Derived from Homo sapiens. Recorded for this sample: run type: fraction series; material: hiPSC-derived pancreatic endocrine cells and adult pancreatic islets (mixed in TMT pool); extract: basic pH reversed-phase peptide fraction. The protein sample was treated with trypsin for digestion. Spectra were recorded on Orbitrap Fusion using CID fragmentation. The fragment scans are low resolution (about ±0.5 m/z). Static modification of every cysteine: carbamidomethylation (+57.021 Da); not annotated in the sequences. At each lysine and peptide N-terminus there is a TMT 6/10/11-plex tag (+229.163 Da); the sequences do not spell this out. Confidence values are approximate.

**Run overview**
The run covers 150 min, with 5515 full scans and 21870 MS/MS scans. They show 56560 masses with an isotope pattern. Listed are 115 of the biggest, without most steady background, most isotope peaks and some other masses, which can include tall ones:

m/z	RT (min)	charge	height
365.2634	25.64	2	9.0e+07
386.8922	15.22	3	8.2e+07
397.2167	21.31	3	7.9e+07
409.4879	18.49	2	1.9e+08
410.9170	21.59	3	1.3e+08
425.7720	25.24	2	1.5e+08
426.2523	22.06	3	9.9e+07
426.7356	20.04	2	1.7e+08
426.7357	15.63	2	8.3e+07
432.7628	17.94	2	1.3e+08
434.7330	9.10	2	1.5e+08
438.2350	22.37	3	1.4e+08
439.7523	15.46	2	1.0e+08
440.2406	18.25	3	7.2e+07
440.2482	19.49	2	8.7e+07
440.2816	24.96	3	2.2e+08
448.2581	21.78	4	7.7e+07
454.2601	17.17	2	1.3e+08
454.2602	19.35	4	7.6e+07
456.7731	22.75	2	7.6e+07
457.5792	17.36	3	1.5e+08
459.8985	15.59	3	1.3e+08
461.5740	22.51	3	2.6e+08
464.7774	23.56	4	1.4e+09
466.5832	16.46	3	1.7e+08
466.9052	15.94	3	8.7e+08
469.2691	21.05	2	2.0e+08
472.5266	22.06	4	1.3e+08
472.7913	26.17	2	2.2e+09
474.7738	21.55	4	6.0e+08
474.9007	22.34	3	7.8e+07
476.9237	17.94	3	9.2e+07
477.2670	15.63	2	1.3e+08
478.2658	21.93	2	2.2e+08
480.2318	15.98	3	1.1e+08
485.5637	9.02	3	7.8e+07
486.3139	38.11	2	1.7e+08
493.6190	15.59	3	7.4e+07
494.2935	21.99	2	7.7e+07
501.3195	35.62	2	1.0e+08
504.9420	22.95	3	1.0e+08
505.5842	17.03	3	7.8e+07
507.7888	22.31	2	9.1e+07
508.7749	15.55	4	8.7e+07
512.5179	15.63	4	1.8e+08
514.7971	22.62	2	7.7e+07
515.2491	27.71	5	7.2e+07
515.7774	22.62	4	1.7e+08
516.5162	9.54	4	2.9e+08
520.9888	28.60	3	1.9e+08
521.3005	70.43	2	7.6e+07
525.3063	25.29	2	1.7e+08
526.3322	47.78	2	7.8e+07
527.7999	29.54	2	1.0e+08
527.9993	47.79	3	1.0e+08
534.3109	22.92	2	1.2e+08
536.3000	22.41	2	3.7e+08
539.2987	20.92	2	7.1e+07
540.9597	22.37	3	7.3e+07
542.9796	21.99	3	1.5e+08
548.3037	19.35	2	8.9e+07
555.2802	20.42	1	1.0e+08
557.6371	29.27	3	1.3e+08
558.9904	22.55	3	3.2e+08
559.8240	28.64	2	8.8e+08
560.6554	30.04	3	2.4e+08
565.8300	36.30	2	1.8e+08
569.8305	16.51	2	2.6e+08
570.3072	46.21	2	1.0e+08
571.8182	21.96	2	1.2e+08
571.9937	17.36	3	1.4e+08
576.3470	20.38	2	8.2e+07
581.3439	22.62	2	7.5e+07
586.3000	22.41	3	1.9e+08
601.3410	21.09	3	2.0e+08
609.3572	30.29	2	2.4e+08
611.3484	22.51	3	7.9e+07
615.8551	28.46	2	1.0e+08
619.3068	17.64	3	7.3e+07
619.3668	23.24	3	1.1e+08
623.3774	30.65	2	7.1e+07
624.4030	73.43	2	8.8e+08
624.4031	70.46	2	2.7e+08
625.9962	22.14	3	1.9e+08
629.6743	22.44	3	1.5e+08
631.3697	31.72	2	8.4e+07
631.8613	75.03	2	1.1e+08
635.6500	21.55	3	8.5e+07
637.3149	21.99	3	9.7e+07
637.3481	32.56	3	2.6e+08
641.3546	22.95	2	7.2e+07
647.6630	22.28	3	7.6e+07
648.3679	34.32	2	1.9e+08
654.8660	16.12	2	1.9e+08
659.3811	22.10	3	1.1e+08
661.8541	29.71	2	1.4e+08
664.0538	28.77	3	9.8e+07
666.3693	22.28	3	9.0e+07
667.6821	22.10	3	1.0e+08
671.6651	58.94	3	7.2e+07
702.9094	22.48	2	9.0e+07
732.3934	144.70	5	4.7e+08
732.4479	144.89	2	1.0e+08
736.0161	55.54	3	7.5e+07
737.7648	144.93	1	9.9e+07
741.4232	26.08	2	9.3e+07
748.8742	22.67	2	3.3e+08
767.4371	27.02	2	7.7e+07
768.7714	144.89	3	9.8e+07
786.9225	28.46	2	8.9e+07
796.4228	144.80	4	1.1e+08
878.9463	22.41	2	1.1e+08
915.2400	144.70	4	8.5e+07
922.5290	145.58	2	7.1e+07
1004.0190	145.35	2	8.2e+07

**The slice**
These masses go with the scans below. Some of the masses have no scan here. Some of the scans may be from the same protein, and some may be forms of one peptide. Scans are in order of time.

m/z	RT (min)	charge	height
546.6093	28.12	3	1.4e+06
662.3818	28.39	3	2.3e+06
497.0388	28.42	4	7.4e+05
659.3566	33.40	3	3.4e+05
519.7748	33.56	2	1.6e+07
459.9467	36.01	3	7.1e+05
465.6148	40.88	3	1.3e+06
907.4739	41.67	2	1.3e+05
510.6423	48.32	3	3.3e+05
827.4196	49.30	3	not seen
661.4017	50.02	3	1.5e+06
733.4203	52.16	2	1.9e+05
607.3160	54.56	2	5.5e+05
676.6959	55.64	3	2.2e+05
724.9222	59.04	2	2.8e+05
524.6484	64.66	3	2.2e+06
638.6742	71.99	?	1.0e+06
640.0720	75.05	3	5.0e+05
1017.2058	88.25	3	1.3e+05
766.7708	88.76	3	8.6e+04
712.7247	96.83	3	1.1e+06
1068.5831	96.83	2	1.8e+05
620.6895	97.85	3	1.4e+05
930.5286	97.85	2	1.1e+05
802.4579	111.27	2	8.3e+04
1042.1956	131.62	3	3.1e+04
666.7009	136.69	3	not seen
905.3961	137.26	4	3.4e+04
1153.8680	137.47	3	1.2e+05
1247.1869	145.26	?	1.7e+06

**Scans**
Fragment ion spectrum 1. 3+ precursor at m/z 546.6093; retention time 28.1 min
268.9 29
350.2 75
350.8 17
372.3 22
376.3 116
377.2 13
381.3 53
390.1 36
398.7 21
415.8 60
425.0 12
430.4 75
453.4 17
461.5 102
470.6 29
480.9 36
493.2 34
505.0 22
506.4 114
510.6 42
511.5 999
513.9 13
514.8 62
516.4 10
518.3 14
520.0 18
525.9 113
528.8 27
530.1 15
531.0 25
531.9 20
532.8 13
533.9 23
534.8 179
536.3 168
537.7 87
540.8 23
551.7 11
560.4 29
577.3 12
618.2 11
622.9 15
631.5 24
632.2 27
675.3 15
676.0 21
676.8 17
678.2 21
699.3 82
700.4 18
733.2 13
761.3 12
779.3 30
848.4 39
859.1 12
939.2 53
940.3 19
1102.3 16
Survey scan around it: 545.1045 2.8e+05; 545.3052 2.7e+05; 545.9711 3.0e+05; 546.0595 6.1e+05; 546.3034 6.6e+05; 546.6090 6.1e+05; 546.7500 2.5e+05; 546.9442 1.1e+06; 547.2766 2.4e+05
Possible sequences: {"M(ox)VTTTCYCK": 0.99}
Source protein: NF-X1-type zinc finger protein NFXL1 (NFXL1, Q6ZNB6)
Fragment assignments:
y3(2+) 350.2
y1 376.3
b5-H2O(2+) 381.3
b5(2+) 390.1
y4(2+) 430.4
b6-H2O(2+) 461.5
y5(2+) 480.9
y2 536.3
b4 678.2
y3 699.3
y3 13C 700.4
b5 779.3

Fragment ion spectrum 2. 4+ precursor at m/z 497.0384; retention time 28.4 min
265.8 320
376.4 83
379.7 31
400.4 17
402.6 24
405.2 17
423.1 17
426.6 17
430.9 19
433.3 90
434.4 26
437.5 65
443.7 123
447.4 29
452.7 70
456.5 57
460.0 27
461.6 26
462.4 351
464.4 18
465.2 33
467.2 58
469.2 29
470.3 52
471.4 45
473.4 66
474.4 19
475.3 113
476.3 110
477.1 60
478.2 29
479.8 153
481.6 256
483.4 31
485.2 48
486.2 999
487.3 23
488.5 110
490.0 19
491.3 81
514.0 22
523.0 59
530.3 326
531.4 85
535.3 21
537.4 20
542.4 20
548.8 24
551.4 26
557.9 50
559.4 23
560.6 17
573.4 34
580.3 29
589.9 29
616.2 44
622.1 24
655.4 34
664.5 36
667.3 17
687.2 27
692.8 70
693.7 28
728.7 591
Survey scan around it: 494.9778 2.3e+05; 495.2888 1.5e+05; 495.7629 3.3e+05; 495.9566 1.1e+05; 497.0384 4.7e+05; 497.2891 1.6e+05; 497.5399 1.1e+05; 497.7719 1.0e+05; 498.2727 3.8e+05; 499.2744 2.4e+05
Possible sequences: {"GDVGEKGPEGAPGK": 0.99}
Source protein: Collagen alpha-1(II) chain (COL2A1, P02458)
Fragment assignments:
y3(2+) 265.8
y1 376.4
y2 433.3
y2 13C 434.4
y3 530.3
y3 13C 531.4
b11(2+) 728.7

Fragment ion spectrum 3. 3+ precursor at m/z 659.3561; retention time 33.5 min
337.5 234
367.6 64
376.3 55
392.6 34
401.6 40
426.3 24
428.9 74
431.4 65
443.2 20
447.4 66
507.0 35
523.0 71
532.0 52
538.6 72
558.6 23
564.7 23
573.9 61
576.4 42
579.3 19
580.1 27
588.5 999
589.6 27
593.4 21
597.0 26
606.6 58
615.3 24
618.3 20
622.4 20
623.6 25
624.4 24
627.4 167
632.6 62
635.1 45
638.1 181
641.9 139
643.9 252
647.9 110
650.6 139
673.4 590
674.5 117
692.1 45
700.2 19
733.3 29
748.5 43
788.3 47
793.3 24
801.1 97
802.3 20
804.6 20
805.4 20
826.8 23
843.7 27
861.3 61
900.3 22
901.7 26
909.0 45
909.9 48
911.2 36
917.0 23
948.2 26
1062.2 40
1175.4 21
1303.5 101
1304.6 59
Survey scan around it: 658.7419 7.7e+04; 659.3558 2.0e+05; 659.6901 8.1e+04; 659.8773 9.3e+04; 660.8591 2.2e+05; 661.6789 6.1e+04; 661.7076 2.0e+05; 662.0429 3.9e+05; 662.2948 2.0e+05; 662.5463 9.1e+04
Possible sequences: {"VM(ox)EQQSNLQPEAK": 0.99}
Source protein: MAX gene-associated protein (MGA, Q8IWI9)
Fragment assignments:
y4(2+) 337.5
y1 376.3
y2 447.4
y3 576.4
b8(2+) 588.5
y4 673.4
y4 13C 674.5
b4 733.3
b12(2+) 801.1
b5 861.3
b9 1303.5
b9 13C 1304.6

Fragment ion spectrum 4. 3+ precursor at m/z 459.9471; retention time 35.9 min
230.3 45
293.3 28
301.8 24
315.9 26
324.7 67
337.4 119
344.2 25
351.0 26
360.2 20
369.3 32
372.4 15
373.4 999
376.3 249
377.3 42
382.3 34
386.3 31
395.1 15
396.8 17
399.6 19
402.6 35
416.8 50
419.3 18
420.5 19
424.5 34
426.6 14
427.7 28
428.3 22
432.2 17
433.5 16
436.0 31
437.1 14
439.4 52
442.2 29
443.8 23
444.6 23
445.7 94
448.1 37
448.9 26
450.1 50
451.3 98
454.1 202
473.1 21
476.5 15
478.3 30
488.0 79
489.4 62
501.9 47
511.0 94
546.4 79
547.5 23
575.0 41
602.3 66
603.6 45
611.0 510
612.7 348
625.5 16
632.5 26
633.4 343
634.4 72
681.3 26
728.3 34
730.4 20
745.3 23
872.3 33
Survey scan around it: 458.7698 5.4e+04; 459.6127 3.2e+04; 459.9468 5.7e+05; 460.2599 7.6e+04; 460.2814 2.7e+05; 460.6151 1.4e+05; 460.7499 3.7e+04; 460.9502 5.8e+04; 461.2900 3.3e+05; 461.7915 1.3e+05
Possible sequences: {"RPFDSGLK": 0.99}
Source protein: Isoform IIa of Prolyl 4-hydroxylase subunit alpha-2 (P4HA2, O15460-2)
Fragment assignments:
b4(2+) 373.4
y1 376.3
y1 13C 377.3
b1 386.3
b6(2+) 445.7
p-H2O(3+) 454.1
y2 489.4
b7(2+) 501.9
y3 546.4
y3 13C 547.5
y4 633.4
y4 13C 634.4

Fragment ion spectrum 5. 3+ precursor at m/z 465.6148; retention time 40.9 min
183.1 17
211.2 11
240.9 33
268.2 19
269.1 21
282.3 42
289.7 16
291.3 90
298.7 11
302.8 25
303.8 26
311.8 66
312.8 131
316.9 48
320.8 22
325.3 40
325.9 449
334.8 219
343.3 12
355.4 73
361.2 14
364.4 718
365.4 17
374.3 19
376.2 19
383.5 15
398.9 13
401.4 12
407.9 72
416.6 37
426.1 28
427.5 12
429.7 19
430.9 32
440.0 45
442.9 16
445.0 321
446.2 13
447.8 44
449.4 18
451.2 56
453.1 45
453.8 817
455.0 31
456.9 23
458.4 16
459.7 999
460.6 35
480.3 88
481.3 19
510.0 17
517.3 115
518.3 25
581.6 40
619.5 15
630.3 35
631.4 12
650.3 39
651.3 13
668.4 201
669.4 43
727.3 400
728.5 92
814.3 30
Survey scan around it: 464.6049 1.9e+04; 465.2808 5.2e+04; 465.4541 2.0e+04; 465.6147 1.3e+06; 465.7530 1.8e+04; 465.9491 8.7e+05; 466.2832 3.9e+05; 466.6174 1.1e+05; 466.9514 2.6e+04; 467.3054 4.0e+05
Possible sequences: {"LHTSPLTQIR": 0.99}
Source protein: Peptidylprolyl isomerase domain and WD repeat-containing protein 1 (PPWD1, Q96BP3)
Fragment assignments:
b3(2+) 291.3
b4(2+) 334.8
y6(2+) 364.4
y7(2+) 407.9
b6(2+) 440.0
p-H2O(3+) 459.7
b2 480.3
b2 13C 481.3
y4 517.3
y4 13C 518.3
y5 630.3
y5 13C 631.4
b4-H2O 650.3
b4-H2O 13C 651.3
b4 668.4
b4 13C 669.4
y6 727.3
y6 13C 728.5

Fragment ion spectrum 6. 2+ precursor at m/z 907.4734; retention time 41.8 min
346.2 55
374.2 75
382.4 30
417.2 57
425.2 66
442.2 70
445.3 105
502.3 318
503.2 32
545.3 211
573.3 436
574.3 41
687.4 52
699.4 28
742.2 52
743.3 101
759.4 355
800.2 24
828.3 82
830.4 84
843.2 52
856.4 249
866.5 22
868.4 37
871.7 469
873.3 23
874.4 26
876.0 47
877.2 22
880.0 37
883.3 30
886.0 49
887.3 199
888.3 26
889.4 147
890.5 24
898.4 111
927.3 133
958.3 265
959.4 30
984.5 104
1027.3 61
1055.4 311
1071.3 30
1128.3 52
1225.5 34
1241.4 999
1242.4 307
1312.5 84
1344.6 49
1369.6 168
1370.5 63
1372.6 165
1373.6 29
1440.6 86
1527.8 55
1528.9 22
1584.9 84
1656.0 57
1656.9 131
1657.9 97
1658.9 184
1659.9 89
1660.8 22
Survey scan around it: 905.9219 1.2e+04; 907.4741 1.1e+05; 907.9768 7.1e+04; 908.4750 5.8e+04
Possible sequences: {"GSAGAP(ox)GIAGAP(ox)GFP(ox)GPR": 0.70}
Source protein: Collagen alpha-1(II) chain (COL2A1, P02458), if the peptide is right
Fragment assignments:
a2 346.2
b2 374.2
a3 417.2
y4-NH3 425.2
y4 442.2
b3 445.3
b4 502.3
b4 13C 503.2
a5 545.3
b5 573.3
b5 13C 574.3
y7-NH3 742.2
b7 743.3
y7 759.4
a8 828.3
y8 830.4
b8 856.4
y9 887.3
y9 13C 888.3
p-H2O(2+) 898.4
b9 927.3
y10 958.3
y10 13C 959.4
b10 984.5
b11 1055.4
y11 1071.3
y12 1128.3
b13 1225.5
y13 1241.4
y13 13C 1242.4
y14 1312.5
a14 1344.6
y15 1369.6
y15 13C 1370.5
b14 1372.6
b14 13C 1373.6
y16 1440.6
y17 1527.8
y17 13C 1528.9

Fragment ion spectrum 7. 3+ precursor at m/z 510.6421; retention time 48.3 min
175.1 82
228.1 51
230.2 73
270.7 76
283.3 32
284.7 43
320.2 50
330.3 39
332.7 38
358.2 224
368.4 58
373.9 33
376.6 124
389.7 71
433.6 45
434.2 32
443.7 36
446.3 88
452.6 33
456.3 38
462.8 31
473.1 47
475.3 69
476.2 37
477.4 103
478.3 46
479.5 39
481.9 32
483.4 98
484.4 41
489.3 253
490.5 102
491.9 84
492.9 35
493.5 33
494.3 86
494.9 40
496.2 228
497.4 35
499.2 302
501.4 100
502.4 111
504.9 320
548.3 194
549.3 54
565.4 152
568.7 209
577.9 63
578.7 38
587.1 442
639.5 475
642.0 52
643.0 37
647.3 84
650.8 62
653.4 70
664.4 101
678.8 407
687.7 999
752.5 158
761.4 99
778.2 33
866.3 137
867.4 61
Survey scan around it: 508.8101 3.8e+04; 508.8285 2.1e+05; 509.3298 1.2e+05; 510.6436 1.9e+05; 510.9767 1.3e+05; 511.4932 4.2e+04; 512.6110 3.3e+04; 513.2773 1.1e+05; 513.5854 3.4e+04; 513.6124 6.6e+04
Possible sequences: {"QPLALNVAYRR": 0.99}
Source protein: Interleukin enhancer-binding factor 2 (ILF2, Q12905)
Fragment assignments:
y1 175.1
a1 330.3
y5(2+) 332.7
b1 358.2
b5(2+) 376.6
y7(2+) 446.3
y3-NH3 477.4
y8(2+) 481.9
b7(2+) 483.4
y3 494.3
p-H2O(3+) 504.9
y4-NH3 548.3
y4-NH3 13C 549.3
y4 565.4
y10(2+) 587.1
b4 639.5
y5 664.4
b10(2+) 678.8
b5 752.5
y6-NH3 761.4

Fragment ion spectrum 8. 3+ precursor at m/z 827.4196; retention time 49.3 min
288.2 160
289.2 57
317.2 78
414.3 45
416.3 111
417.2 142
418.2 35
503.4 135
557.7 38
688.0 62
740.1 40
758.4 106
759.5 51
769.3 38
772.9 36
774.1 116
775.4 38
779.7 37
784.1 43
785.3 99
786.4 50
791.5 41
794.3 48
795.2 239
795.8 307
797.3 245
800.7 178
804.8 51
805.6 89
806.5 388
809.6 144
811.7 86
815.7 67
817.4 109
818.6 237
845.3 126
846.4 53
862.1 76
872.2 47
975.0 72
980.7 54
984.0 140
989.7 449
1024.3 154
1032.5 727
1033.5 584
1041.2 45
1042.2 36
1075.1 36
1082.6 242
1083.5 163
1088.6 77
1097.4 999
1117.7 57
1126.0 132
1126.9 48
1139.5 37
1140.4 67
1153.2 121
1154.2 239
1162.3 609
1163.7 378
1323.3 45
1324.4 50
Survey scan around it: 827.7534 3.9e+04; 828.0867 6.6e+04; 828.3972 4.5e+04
Possible sequences: {"SVSPSASPVVCYQSNRDELR": 0.99}
Source protein: Follistatin-related protein 1 (FSTL1, Q12841)
Fragment assignments:
y2 288.2
b1 317.2
b2 416.3
y3 417.2
y3 13C 418.2
b3 503.4
b6 758.4
b6 13C 759.5
y6-NH3 785.3
y6-NH3 13C 786.4
y13-H2O(2+) 809.6
a7 817.4
y13(2+) 818.6
b7 845.3
b7 13C 846.4
y14(2+) 862.1
b16(2+) 975.0
y17(2+) 989.7
b17(2+) 1032.5
y19(2+) 1082.6
b18(2+) 1097.4

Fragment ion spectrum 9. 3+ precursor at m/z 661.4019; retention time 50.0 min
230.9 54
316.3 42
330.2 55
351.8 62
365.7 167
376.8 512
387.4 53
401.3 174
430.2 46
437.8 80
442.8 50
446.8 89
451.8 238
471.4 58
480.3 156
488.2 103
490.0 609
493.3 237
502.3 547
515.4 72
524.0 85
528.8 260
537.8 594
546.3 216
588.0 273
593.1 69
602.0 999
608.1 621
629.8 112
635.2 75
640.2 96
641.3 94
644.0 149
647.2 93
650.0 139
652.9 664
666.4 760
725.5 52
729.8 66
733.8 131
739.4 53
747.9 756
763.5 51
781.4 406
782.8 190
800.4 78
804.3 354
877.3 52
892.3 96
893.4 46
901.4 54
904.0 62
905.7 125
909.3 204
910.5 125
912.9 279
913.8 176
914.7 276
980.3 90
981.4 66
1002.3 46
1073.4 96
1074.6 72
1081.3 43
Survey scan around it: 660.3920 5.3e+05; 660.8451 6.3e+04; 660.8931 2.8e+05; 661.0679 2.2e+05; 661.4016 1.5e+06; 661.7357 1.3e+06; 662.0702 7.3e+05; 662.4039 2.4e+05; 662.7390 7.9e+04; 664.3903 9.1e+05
Possible sequences: {"KAAATTAQEYLK": 0.99}
Source protein: Villin-1 (VIL1, P09327)
Fragment assignments:
y2-H2O 471.4
b6(2+) 502.3
b7(2+) 537.8
b9(2+) 666.4
b10(2+) 747.9
y4-H2O 763.5
y4 781.4
b4 800.4
b11(2+) 804.3
b5 901.4
y5 909.3
y5 13C 910.5

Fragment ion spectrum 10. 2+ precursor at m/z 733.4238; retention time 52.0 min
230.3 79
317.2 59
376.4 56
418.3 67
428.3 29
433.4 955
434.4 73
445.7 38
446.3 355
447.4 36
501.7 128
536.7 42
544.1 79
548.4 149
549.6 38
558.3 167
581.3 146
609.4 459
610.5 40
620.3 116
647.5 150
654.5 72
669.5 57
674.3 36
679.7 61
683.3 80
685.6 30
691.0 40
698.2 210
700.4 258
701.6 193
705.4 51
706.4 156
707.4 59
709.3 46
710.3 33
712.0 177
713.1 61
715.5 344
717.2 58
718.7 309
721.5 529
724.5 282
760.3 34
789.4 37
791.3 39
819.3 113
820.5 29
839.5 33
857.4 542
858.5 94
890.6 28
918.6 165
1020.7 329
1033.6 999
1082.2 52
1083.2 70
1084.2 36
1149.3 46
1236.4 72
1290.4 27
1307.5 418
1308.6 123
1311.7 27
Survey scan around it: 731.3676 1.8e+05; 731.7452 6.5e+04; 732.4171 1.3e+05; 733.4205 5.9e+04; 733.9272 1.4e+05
Possible sequences: {"SEYPIVDGK": 0.90}
Source protein: Hydroxymethylglutaryl-CoA synthase, cytoplasmic (HMGCS1, Q01581) (or a close relative)
Fragment assignments:
b1 317.2
y1 376.4
a2 418.3
b2-H2O 428.3
y2 433.4
y2 13C 434.4
b2 446.3
b2 13C 447.4
y3 548.4
a3 581.3
b3 609.4
b3 13C 610.5
y4 647.5
b4 706.4
b4 13C 707.4
p-H2O(2+) 724.5
y6-H2O 839.5
y6 857.4
y6 13C 858.5
a6 890.6
b6 918.6
y7 1020.7
b7 1033.6

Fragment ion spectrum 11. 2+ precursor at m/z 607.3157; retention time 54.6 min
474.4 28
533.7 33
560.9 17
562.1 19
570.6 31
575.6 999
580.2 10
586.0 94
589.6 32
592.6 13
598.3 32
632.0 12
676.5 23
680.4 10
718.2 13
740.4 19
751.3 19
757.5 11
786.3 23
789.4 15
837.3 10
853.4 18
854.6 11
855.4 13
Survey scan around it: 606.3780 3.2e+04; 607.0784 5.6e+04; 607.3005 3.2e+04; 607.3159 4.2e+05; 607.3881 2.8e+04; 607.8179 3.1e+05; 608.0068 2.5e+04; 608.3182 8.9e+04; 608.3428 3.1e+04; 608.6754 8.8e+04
Possible sequences: {"M(ox)AYELWR": 0.90}
Source protein: Vacuolar protein sorting-associated protein 33B (VPS33B, Q9H267)
Fragment assignments:
y3 474.4
p-H2O(2+) 598.3

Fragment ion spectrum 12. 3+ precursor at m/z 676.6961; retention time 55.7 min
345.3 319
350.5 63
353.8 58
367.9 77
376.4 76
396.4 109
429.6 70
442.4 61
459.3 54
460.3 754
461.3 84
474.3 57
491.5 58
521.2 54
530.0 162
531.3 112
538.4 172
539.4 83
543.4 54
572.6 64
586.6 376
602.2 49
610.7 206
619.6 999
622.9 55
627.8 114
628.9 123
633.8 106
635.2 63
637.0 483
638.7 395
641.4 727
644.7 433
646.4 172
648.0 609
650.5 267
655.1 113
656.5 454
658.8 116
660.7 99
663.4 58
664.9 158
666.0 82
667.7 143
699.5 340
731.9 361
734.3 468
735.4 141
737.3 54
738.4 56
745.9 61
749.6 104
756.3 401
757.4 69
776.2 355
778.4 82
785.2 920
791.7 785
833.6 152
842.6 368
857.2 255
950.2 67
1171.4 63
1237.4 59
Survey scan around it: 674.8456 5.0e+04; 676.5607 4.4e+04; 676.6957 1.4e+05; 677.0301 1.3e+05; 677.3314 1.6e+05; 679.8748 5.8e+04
Possible sequences: {"GPPGPVGPP(ox)GLTGPAGEP(ox)GR": 0.70}
Source protein: Collagen alpha-1(II) chain (COL2A1, P02458), if the peptide is right
Fragment assignments:
y3 345.3
y7(2+) 350.5
b7(2+) 396.4
y4 474.3
b10(2+) 530.0
y5 531.3
b4 538.4
b4 13C 539.4
b11(2+) 586.6
y6 602.2
y13(2+) 619.6
b12(2+) 637.0
y14(2+) 648.0
b13-H2O(2+) 656.5
y7 699.5
b6 734.3
b6 13C 735.4
y8-H2O 738.4
y16(2+) 745.9
b15(2+) 749.6
y8 756.3
y8 13C 757.4
b16(2+) 778.4
b7 791.7
b17-H2O(2+) 833.6
b17(2+) 842.6
y9 857.2

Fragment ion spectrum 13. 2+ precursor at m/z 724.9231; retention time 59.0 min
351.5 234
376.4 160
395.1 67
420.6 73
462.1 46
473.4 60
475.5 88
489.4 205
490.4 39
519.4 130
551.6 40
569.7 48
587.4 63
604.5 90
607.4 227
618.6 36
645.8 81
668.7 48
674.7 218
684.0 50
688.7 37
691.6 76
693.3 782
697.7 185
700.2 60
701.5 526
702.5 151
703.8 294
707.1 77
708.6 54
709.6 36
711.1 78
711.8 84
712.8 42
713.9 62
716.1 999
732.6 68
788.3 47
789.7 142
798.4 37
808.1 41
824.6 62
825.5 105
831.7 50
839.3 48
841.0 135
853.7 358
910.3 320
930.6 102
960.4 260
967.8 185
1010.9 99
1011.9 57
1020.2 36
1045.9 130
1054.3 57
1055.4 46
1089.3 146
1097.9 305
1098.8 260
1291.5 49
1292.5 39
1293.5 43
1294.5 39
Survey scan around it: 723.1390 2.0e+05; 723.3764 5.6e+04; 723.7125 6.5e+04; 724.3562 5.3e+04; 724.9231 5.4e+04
Possible sequences: {"SSDVNIDIK": 0.99}
Source protein: Terminal uridylyltransferase 4 (TUT4, Q5TAX3)
Fragment assignments:
y1 or a2 376.4
y2 489.4
y2 13C 490.4
b3 519.4
y3-NH3 587.4
y3 604.5
b4 618.6
p-H2O(2+) 716.1
b5 732.6
y5 831.7
y6 930.6
b7 960.4
y7 1045.9

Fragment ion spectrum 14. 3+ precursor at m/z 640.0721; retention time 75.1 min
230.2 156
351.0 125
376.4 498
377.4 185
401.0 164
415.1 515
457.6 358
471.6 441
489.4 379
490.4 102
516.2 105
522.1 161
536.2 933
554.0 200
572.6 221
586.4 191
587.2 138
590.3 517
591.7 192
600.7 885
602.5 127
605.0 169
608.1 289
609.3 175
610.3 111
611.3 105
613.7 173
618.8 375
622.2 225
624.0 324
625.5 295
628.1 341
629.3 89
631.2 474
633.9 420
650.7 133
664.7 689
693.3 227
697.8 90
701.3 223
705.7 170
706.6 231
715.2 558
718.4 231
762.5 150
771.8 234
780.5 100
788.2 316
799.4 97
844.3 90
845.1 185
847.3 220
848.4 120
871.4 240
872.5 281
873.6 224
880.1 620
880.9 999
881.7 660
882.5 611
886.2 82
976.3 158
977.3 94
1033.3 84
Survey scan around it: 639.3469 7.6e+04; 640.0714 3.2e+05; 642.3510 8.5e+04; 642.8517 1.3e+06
Possible sequences: {"LKQIEEQTIK isolated at M+1": 0.90}
Source protein: Radixin (RDX, P35241)
Fragment assignments:
b2(2+) 351.0
y1 376.4
b3(2+) 415.1
b4(2+) 471.6
y2 489.4
y2 13C 490.4
b5(2+) 536.2
y3 590.3
b6(2+) 600.7
p-H2O(3+) 633.9
b7(2+) 664.7
b8(2+) 715.2
y4 718.4
b9(2+) 771.8
y9(2+) 788.2

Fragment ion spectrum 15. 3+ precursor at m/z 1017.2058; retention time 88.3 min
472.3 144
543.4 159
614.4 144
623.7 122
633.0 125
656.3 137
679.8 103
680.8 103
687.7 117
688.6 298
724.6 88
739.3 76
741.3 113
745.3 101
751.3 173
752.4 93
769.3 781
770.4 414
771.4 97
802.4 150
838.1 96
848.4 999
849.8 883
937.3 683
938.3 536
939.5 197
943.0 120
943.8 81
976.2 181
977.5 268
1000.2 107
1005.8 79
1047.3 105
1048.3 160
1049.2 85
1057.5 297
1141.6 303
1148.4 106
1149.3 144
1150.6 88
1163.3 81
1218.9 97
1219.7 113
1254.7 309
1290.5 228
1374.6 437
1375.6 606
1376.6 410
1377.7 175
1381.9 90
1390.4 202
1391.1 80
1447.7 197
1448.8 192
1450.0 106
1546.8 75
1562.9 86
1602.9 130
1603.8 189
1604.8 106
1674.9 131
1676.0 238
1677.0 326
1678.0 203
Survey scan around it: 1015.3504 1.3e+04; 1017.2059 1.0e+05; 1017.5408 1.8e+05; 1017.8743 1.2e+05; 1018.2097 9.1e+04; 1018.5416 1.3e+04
Possible sequences: {"QNPSLPAPQTLAGGNPETAQPHAGTLPR": 0.99}
Source protein: Rho GTPase-activating protein 17 (ARHGAP17, Q68EM7)
Fragment assignments:
b2 472.3
y5 543.4
y6 614.4
b4 656.3
a5 741.3
y14(2+) 745.3
y7 751.3
y7 13C 752.4
b5 769.3
b5 13C 770.4
y8 848.4
y21(2+) 1057.5
b22(2+) 1218.9
y13 1374.6
b12 1447.7
b12 13C 1448.8

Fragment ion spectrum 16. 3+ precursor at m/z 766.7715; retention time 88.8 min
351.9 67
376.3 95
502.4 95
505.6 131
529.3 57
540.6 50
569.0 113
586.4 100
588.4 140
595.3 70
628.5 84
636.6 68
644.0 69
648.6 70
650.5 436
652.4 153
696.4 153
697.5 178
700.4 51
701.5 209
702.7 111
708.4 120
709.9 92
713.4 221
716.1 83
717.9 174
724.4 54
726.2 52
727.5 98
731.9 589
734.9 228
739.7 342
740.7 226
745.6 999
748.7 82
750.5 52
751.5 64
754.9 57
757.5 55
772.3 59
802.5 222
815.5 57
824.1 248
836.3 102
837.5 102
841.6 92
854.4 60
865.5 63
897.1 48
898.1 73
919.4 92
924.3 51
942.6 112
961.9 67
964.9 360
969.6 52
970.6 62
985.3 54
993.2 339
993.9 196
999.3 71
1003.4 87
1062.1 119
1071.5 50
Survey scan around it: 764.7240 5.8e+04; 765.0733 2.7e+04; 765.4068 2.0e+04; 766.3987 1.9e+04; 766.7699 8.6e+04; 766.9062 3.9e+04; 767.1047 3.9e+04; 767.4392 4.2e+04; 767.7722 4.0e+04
Possible sequences: {"KDLSTPAQYALM(ox)EK": 0.99}
Source protein: Ras-related protein Rab-34 (RAB34, Q9BZG1)
Fragment assignments:
b2(2+) 351.9
y1 376.3
y2 505.6
b7(2+) 586.4
y9(2+) 648.6
b8(2+) 650.5
y3 652.4
b9(2+) 731.9
y4-NH3 748.7
b11(2+) 824.1

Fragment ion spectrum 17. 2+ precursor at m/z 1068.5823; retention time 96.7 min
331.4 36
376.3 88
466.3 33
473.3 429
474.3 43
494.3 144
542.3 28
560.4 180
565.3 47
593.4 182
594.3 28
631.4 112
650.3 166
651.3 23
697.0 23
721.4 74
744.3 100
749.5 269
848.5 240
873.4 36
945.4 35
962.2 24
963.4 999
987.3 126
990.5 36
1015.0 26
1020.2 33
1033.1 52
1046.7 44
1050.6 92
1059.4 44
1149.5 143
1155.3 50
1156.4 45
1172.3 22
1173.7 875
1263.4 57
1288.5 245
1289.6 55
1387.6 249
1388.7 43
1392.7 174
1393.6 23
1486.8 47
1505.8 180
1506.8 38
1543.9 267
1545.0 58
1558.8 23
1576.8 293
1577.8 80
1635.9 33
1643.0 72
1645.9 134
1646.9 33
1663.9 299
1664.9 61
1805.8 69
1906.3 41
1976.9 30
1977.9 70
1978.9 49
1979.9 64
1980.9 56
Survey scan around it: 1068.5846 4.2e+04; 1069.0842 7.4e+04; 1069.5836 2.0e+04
Possible sequences: {"TYVGVVDGENELASPK": 0.99}
Source protein: Villin-1 (VIL1, P09327)
Fragment assignments:
b1 331.4
y1 376.3
a2 466.3
y2 473.3
y2 13C 474.3
b2 494.3
y3-H2O 542.3
y3 560.4
a3 565.3
b3 593.4
b3 13C 594.3
y4 631.4
b4 650.3
b4 13C 651.3
a5 721.4
y5 or y12(2+) 744.3
b5 749.5
b6 848.5
b7 963.4
b9 1149.5
y9 1173.7
y10 1288.5
y10 13C 1289.6
y11 1387.6
y11 13C 1388.7
b11 1392.7
b11 13C 1393.6
y12 1486.8
b12 1505.8
b12 13C 1506.8
y13 1543.9
y13 13C 1545.0
b13-H2O 1558.8
b13 1576.8
b13 13C 1577.8
a14 1635.9
y14 1643.0
b14-H2O 1645.9
b14 1663.9
b14 13C 1664.9
y15 1805.8

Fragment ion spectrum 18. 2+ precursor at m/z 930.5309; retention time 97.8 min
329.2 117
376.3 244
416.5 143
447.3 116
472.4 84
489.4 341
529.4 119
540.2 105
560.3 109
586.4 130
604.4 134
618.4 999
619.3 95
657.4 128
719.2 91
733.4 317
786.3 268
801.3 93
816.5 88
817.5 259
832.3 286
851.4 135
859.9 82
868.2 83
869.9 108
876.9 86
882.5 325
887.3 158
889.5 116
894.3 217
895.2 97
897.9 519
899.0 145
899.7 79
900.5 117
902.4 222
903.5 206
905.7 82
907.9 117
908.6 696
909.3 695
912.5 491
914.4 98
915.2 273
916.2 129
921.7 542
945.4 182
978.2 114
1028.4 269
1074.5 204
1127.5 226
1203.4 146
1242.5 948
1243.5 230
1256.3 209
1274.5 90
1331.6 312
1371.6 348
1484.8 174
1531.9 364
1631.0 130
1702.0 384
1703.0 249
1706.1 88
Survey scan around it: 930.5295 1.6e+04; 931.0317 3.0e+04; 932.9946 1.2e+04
Possible sequences: {"VSIGAEEIVDGNAK": 0.99}
Source protein: Alpha-actinin-4 (ACTN4, O43707)
Fragment assignments:
b1 329.2
y1 376.3
y2 447.3
b3 529.4
b4 586.4
y4 618.4
y4 13C 619.3
b5 657.4
y5 733.4
b6 786.3
y6 832.3
b7 915.2
b7 13C 916.2
p-H2O(2+) 921.7
y7 945.4
b8 1028.4
y8 1074.5
b9 1127.5
y9 1203.4
b10 1242.5
b10 13C 1243.5
y10 1274.5
y11 1331.6
b13 1484.8
y13 1531.9

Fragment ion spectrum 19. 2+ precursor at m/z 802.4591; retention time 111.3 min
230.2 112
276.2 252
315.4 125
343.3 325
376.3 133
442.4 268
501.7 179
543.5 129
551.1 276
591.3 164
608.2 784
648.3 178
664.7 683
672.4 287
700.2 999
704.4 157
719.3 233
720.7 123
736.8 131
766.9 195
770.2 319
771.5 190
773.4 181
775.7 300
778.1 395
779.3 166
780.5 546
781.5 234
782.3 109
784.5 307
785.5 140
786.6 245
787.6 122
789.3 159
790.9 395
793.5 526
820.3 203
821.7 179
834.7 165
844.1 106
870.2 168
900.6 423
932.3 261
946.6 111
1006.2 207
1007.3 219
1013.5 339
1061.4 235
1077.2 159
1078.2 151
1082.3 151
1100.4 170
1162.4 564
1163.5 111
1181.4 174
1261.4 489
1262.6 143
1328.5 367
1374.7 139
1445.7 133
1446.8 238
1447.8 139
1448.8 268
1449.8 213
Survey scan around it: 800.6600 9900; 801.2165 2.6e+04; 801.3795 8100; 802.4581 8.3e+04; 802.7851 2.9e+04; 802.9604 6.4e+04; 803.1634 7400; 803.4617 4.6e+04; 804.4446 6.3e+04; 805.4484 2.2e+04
Possible sequences: {"LVTEEVLSVETR": 0.99}
Source protein: Zinc finger protein 131 (ZNF131, P52739)
Fragment assignments:
y2 276.2
a1 315.4
b1 343.3
b2 442.4
b3 543.5
y5 591.3
b4 672.4
y6 704.4
a5 773.4
p-H2O(2+) 793.5
b6 900.6
y8 932.3
b7 1013.5
y9 1061.4
y10 1162.4
y10 13C 1163.5
y11 1261.4
y11 13C 1262.6
b10 1328.5

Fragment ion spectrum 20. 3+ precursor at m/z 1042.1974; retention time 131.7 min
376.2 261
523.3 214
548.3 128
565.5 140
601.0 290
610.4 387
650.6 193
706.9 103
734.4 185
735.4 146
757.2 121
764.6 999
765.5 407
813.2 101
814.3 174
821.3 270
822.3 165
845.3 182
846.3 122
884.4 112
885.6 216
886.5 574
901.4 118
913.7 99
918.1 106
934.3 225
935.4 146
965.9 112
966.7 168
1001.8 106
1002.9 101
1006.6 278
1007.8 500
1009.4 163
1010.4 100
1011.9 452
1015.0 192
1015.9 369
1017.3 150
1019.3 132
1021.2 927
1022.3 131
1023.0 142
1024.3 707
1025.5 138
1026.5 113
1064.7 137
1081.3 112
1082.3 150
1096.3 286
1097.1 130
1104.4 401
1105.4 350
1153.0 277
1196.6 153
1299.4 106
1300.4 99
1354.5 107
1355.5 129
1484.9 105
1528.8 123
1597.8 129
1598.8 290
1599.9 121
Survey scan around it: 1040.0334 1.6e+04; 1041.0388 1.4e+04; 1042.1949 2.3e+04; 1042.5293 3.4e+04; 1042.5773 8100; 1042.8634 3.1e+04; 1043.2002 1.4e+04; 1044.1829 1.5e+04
Possible sequences: {"RAEGSDVANAVLDGADCIM(ox)LSGETAK": 0.99}
Source protein: Pyruvate kinase PKM (PKM, P14618)
Fragment assignments:
y1 376.2
y3 548.3
b9(2+) 565.5
b10(2+) 601.0
b11(2+) 650.6
b12(2+) 706.9
y5 734.4
b13(2+) 764.6
y6 821.3
y6 13C 822.3
b6 845.3
b6 13C 846.3
y15(2+) 913.7
y7 934.3
y7 13C 935.4
b17(2+) 965.9
b18(2+) 1023.0
b19(2+) 1096.3
b20(2+) 1153.0
b21(2+) 1196.6
b11 1299.4
b11 13C 1300.4
y10 1354.5
y13 1597.8

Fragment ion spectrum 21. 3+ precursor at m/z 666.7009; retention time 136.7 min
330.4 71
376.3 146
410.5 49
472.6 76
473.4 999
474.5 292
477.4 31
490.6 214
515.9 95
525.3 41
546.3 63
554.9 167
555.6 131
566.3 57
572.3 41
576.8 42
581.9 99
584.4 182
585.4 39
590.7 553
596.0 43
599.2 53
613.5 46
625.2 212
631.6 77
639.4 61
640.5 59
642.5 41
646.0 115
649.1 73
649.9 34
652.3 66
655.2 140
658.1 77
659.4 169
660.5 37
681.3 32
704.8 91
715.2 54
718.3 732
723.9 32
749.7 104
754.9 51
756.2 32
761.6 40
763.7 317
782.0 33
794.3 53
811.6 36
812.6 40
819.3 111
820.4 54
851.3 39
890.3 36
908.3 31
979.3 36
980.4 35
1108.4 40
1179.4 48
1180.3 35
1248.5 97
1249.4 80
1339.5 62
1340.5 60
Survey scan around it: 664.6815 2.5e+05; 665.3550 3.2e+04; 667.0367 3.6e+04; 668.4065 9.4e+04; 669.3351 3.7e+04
Possible sequences: {"PGSLPLNAEACWPK": 0.99}
Source protein: Hydroxymethylglutaryl-CoA synthase, cytoplasmic (HMGCS1, Q01581)
Fragment assignments:
y1 376.3
y2 473.4
y2 13C 474.5
b8(2+) 490.6
b9(2+) 554.9
b4 584.4
b4 13C 585.4
b10(2+) 590.7
y3-NH3 642.5
y3 659.4
y3 13C 660.5
b5 681.3
b12(2+) 763.7
y4 819.3
y4 13C 820.4

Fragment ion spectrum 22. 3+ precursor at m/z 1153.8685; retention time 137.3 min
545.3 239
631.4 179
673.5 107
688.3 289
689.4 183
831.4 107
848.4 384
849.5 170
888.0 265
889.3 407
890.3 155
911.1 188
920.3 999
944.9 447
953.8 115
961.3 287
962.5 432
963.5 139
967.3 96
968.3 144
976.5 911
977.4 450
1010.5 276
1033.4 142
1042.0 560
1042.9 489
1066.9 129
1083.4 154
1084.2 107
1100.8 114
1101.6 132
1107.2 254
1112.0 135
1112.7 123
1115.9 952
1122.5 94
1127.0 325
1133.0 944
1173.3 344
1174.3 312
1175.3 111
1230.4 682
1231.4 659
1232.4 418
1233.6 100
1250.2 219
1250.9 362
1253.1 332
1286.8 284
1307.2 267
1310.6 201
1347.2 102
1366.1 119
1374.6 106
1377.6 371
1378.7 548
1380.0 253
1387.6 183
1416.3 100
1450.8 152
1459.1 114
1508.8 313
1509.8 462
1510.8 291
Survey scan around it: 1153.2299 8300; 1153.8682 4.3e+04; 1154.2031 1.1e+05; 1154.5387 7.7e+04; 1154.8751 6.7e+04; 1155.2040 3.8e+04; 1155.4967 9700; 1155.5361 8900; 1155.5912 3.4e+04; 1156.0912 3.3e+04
Possible sequences: {"SLDQTDM(ox)HGDSEYNIMFGPDICGPGTK": 0.90, "SLDQTDMHGDSEYNIM(ox)FGPDICGPGTK": 0.05}
Positional isomers that this scan does not fully resolve.
Source protein: Calreticulin (CALR, P27797)
Fragment assignments, taking the likeliest candidate:
b3 545.3
y4 631.4
b10(2+) or b4 673.5
y5 688.3
y6 848.4
y6 13C 849.5
b6 889.3
b6 13C 890.3
b14(2+) 920.3
y7 961.3
b15-H2O(2+) 967.3
b15(2+) 976.5
b16(2+) 1042.0
y18(2+) or b17(2+) 1115.9
b8 or y9 1173.3
y10 or b9 1230.4
b20(2+) 1250.2
y11 1377.6
y12 1508.8

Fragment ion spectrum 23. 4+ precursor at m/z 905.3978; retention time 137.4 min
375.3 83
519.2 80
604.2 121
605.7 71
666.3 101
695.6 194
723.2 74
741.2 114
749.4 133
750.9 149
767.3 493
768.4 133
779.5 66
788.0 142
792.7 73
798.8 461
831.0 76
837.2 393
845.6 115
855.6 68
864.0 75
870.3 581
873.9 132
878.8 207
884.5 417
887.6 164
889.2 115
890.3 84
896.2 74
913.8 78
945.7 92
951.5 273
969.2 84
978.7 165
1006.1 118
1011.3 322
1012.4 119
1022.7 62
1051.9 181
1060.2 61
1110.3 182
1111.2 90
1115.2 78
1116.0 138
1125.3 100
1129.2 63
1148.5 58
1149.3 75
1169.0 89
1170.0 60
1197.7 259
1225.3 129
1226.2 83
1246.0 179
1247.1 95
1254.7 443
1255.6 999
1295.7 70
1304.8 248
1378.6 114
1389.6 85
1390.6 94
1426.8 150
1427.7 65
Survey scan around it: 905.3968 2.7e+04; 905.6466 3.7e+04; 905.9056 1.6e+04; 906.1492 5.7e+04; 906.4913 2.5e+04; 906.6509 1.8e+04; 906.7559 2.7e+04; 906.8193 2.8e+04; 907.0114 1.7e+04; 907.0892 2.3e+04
Possible sequences: {"ECFTPFVN(deam)GSFFEHDGQPYCEVHYHER": 0.95}
Source protein: Paxillin (PXN, P49023)
Fragment assignments:
b2 519.2
y4 604.2
b3 666.3
y5-H2O 723.2
y5 741.2
b4-H2O 749.4
b4 767.3
b4 13C 768.4
y12(2+) 788.0
y19(3+) 798.8
y20(3+) 837.2
y13(2+) 845.6
y21(3+) 870.3
y14(2+) 913.8
y23(3+) 951.5
y7 969.2
y15(2+) 978.7
b6 1011.3
b6 13C 1012.4
b15(2+) 1022.7
y16(2+) or b16(2+) 1051.9
b24(3+) 1060.2
b7 1110.3
b7 13C 1111.2
b17(2+) 1115.2
y17(2+) 1125.3
y8 1129.2
y18(2+) 1169.0
y19(2+) 1197.7
b8 1225.3
b8 13C 1226.2
y20-H2O(2+) or b19(2+) 1246.0
y20(2+) 1254.7
y21(2+) 1304.8
y10 1389.6
y23(2+) 1426.8

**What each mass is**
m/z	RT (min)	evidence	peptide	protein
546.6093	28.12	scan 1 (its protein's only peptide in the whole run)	M(ox)VTTTCYCK	NFXL1 (rests on one peptide)
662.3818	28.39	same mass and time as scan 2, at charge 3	GDVGEKGPEGAPGK	COL2A1
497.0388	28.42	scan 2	GDVGEKGPEGAPGK	COL2A1
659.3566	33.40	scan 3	VM(ox)EQQSNLQPEAK	MGA
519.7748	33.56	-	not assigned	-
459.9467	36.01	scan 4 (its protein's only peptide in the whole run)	RPFDSGLK	P4HA2 (rests on one peptide)
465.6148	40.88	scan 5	LHTSPLTQIR	PPWD1
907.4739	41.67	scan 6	GSAGAP(ox)GIAGAP(ox)GFP(ox)GPR (uncertain)	COL2A1, if the peptide is right
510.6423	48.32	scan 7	QPLALNVAYRR	ILF2
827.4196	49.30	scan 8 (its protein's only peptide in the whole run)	SVSPSASPVVCYQSNRDELR	FSTL1 (rests on one peptide)
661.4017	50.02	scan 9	KAAATTAQEYLK	VIL1
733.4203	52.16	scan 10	SEYPIVDGK	HMGCS1 (or a close relative)
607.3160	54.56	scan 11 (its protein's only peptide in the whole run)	M(ox)AYELWR	VPS33B (rests on one peptide)
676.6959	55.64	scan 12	GPPGPVGPP(ox)GLTGPAGEP(ox)GR (uncertain)	COL2A1, if the peptide is right
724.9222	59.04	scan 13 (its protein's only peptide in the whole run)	SSDVNIDIK	TUT4 (rests on one peptide)
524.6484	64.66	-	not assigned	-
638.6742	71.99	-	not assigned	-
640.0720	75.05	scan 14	LKQIEEQTIK isolated at M+1	RDX
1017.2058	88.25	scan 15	QNPSLPAPQTLAGGNPETAQPHAGTLPR	ARHGAP17
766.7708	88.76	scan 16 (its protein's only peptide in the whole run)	KDLSTPAQYALM(ox)EK	RAB34 (rests on one peptide)
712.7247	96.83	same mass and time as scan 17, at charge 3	TYVGVVDGENELASPK	VIL1
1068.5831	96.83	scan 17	TYVGVVDGENELASPK	VIL1
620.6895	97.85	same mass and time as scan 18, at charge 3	VSIGAEEIVDGNAK	ACTN4
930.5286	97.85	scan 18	VSIGAEEIVDGNAK	ACTN4
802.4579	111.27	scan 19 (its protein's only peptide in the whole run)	LVTEEVLSVETR	ZNF131 (rests on one peptide)
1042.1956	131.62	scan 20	RAEGSDVANAVLDGADCIM(ox)LSGETAK	PKM
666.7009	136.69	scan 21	PGSLPLNAEACWPK	HMGCS1
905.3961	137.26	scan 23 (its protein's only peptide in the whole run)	ECFTPFVN(deam)GSFFEHDGQPYCEVHYHER	PXN (rests on one peptide)
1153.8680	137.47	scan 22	SLDQTDM(ox)HGDSEYNIMFGPDICGPGTK (site uncertain)	CALR
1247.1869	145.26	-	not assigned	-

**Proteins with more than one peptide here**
- Scans 9 and 17: 2 peptides of Villin-1 (VIL1, P09327). These scans cover residues 206-221 and 672-683 of its 827 residues.
- Scans 10 and 21: 2 peptides of Hydroxymethylglutaryl-CoA synthase, cytoplasmic (HMGCS1, Q01581). These scans cover residues 2-15 and 211-219 of its 520 residues. 1 of the peptides could also come from a close relative.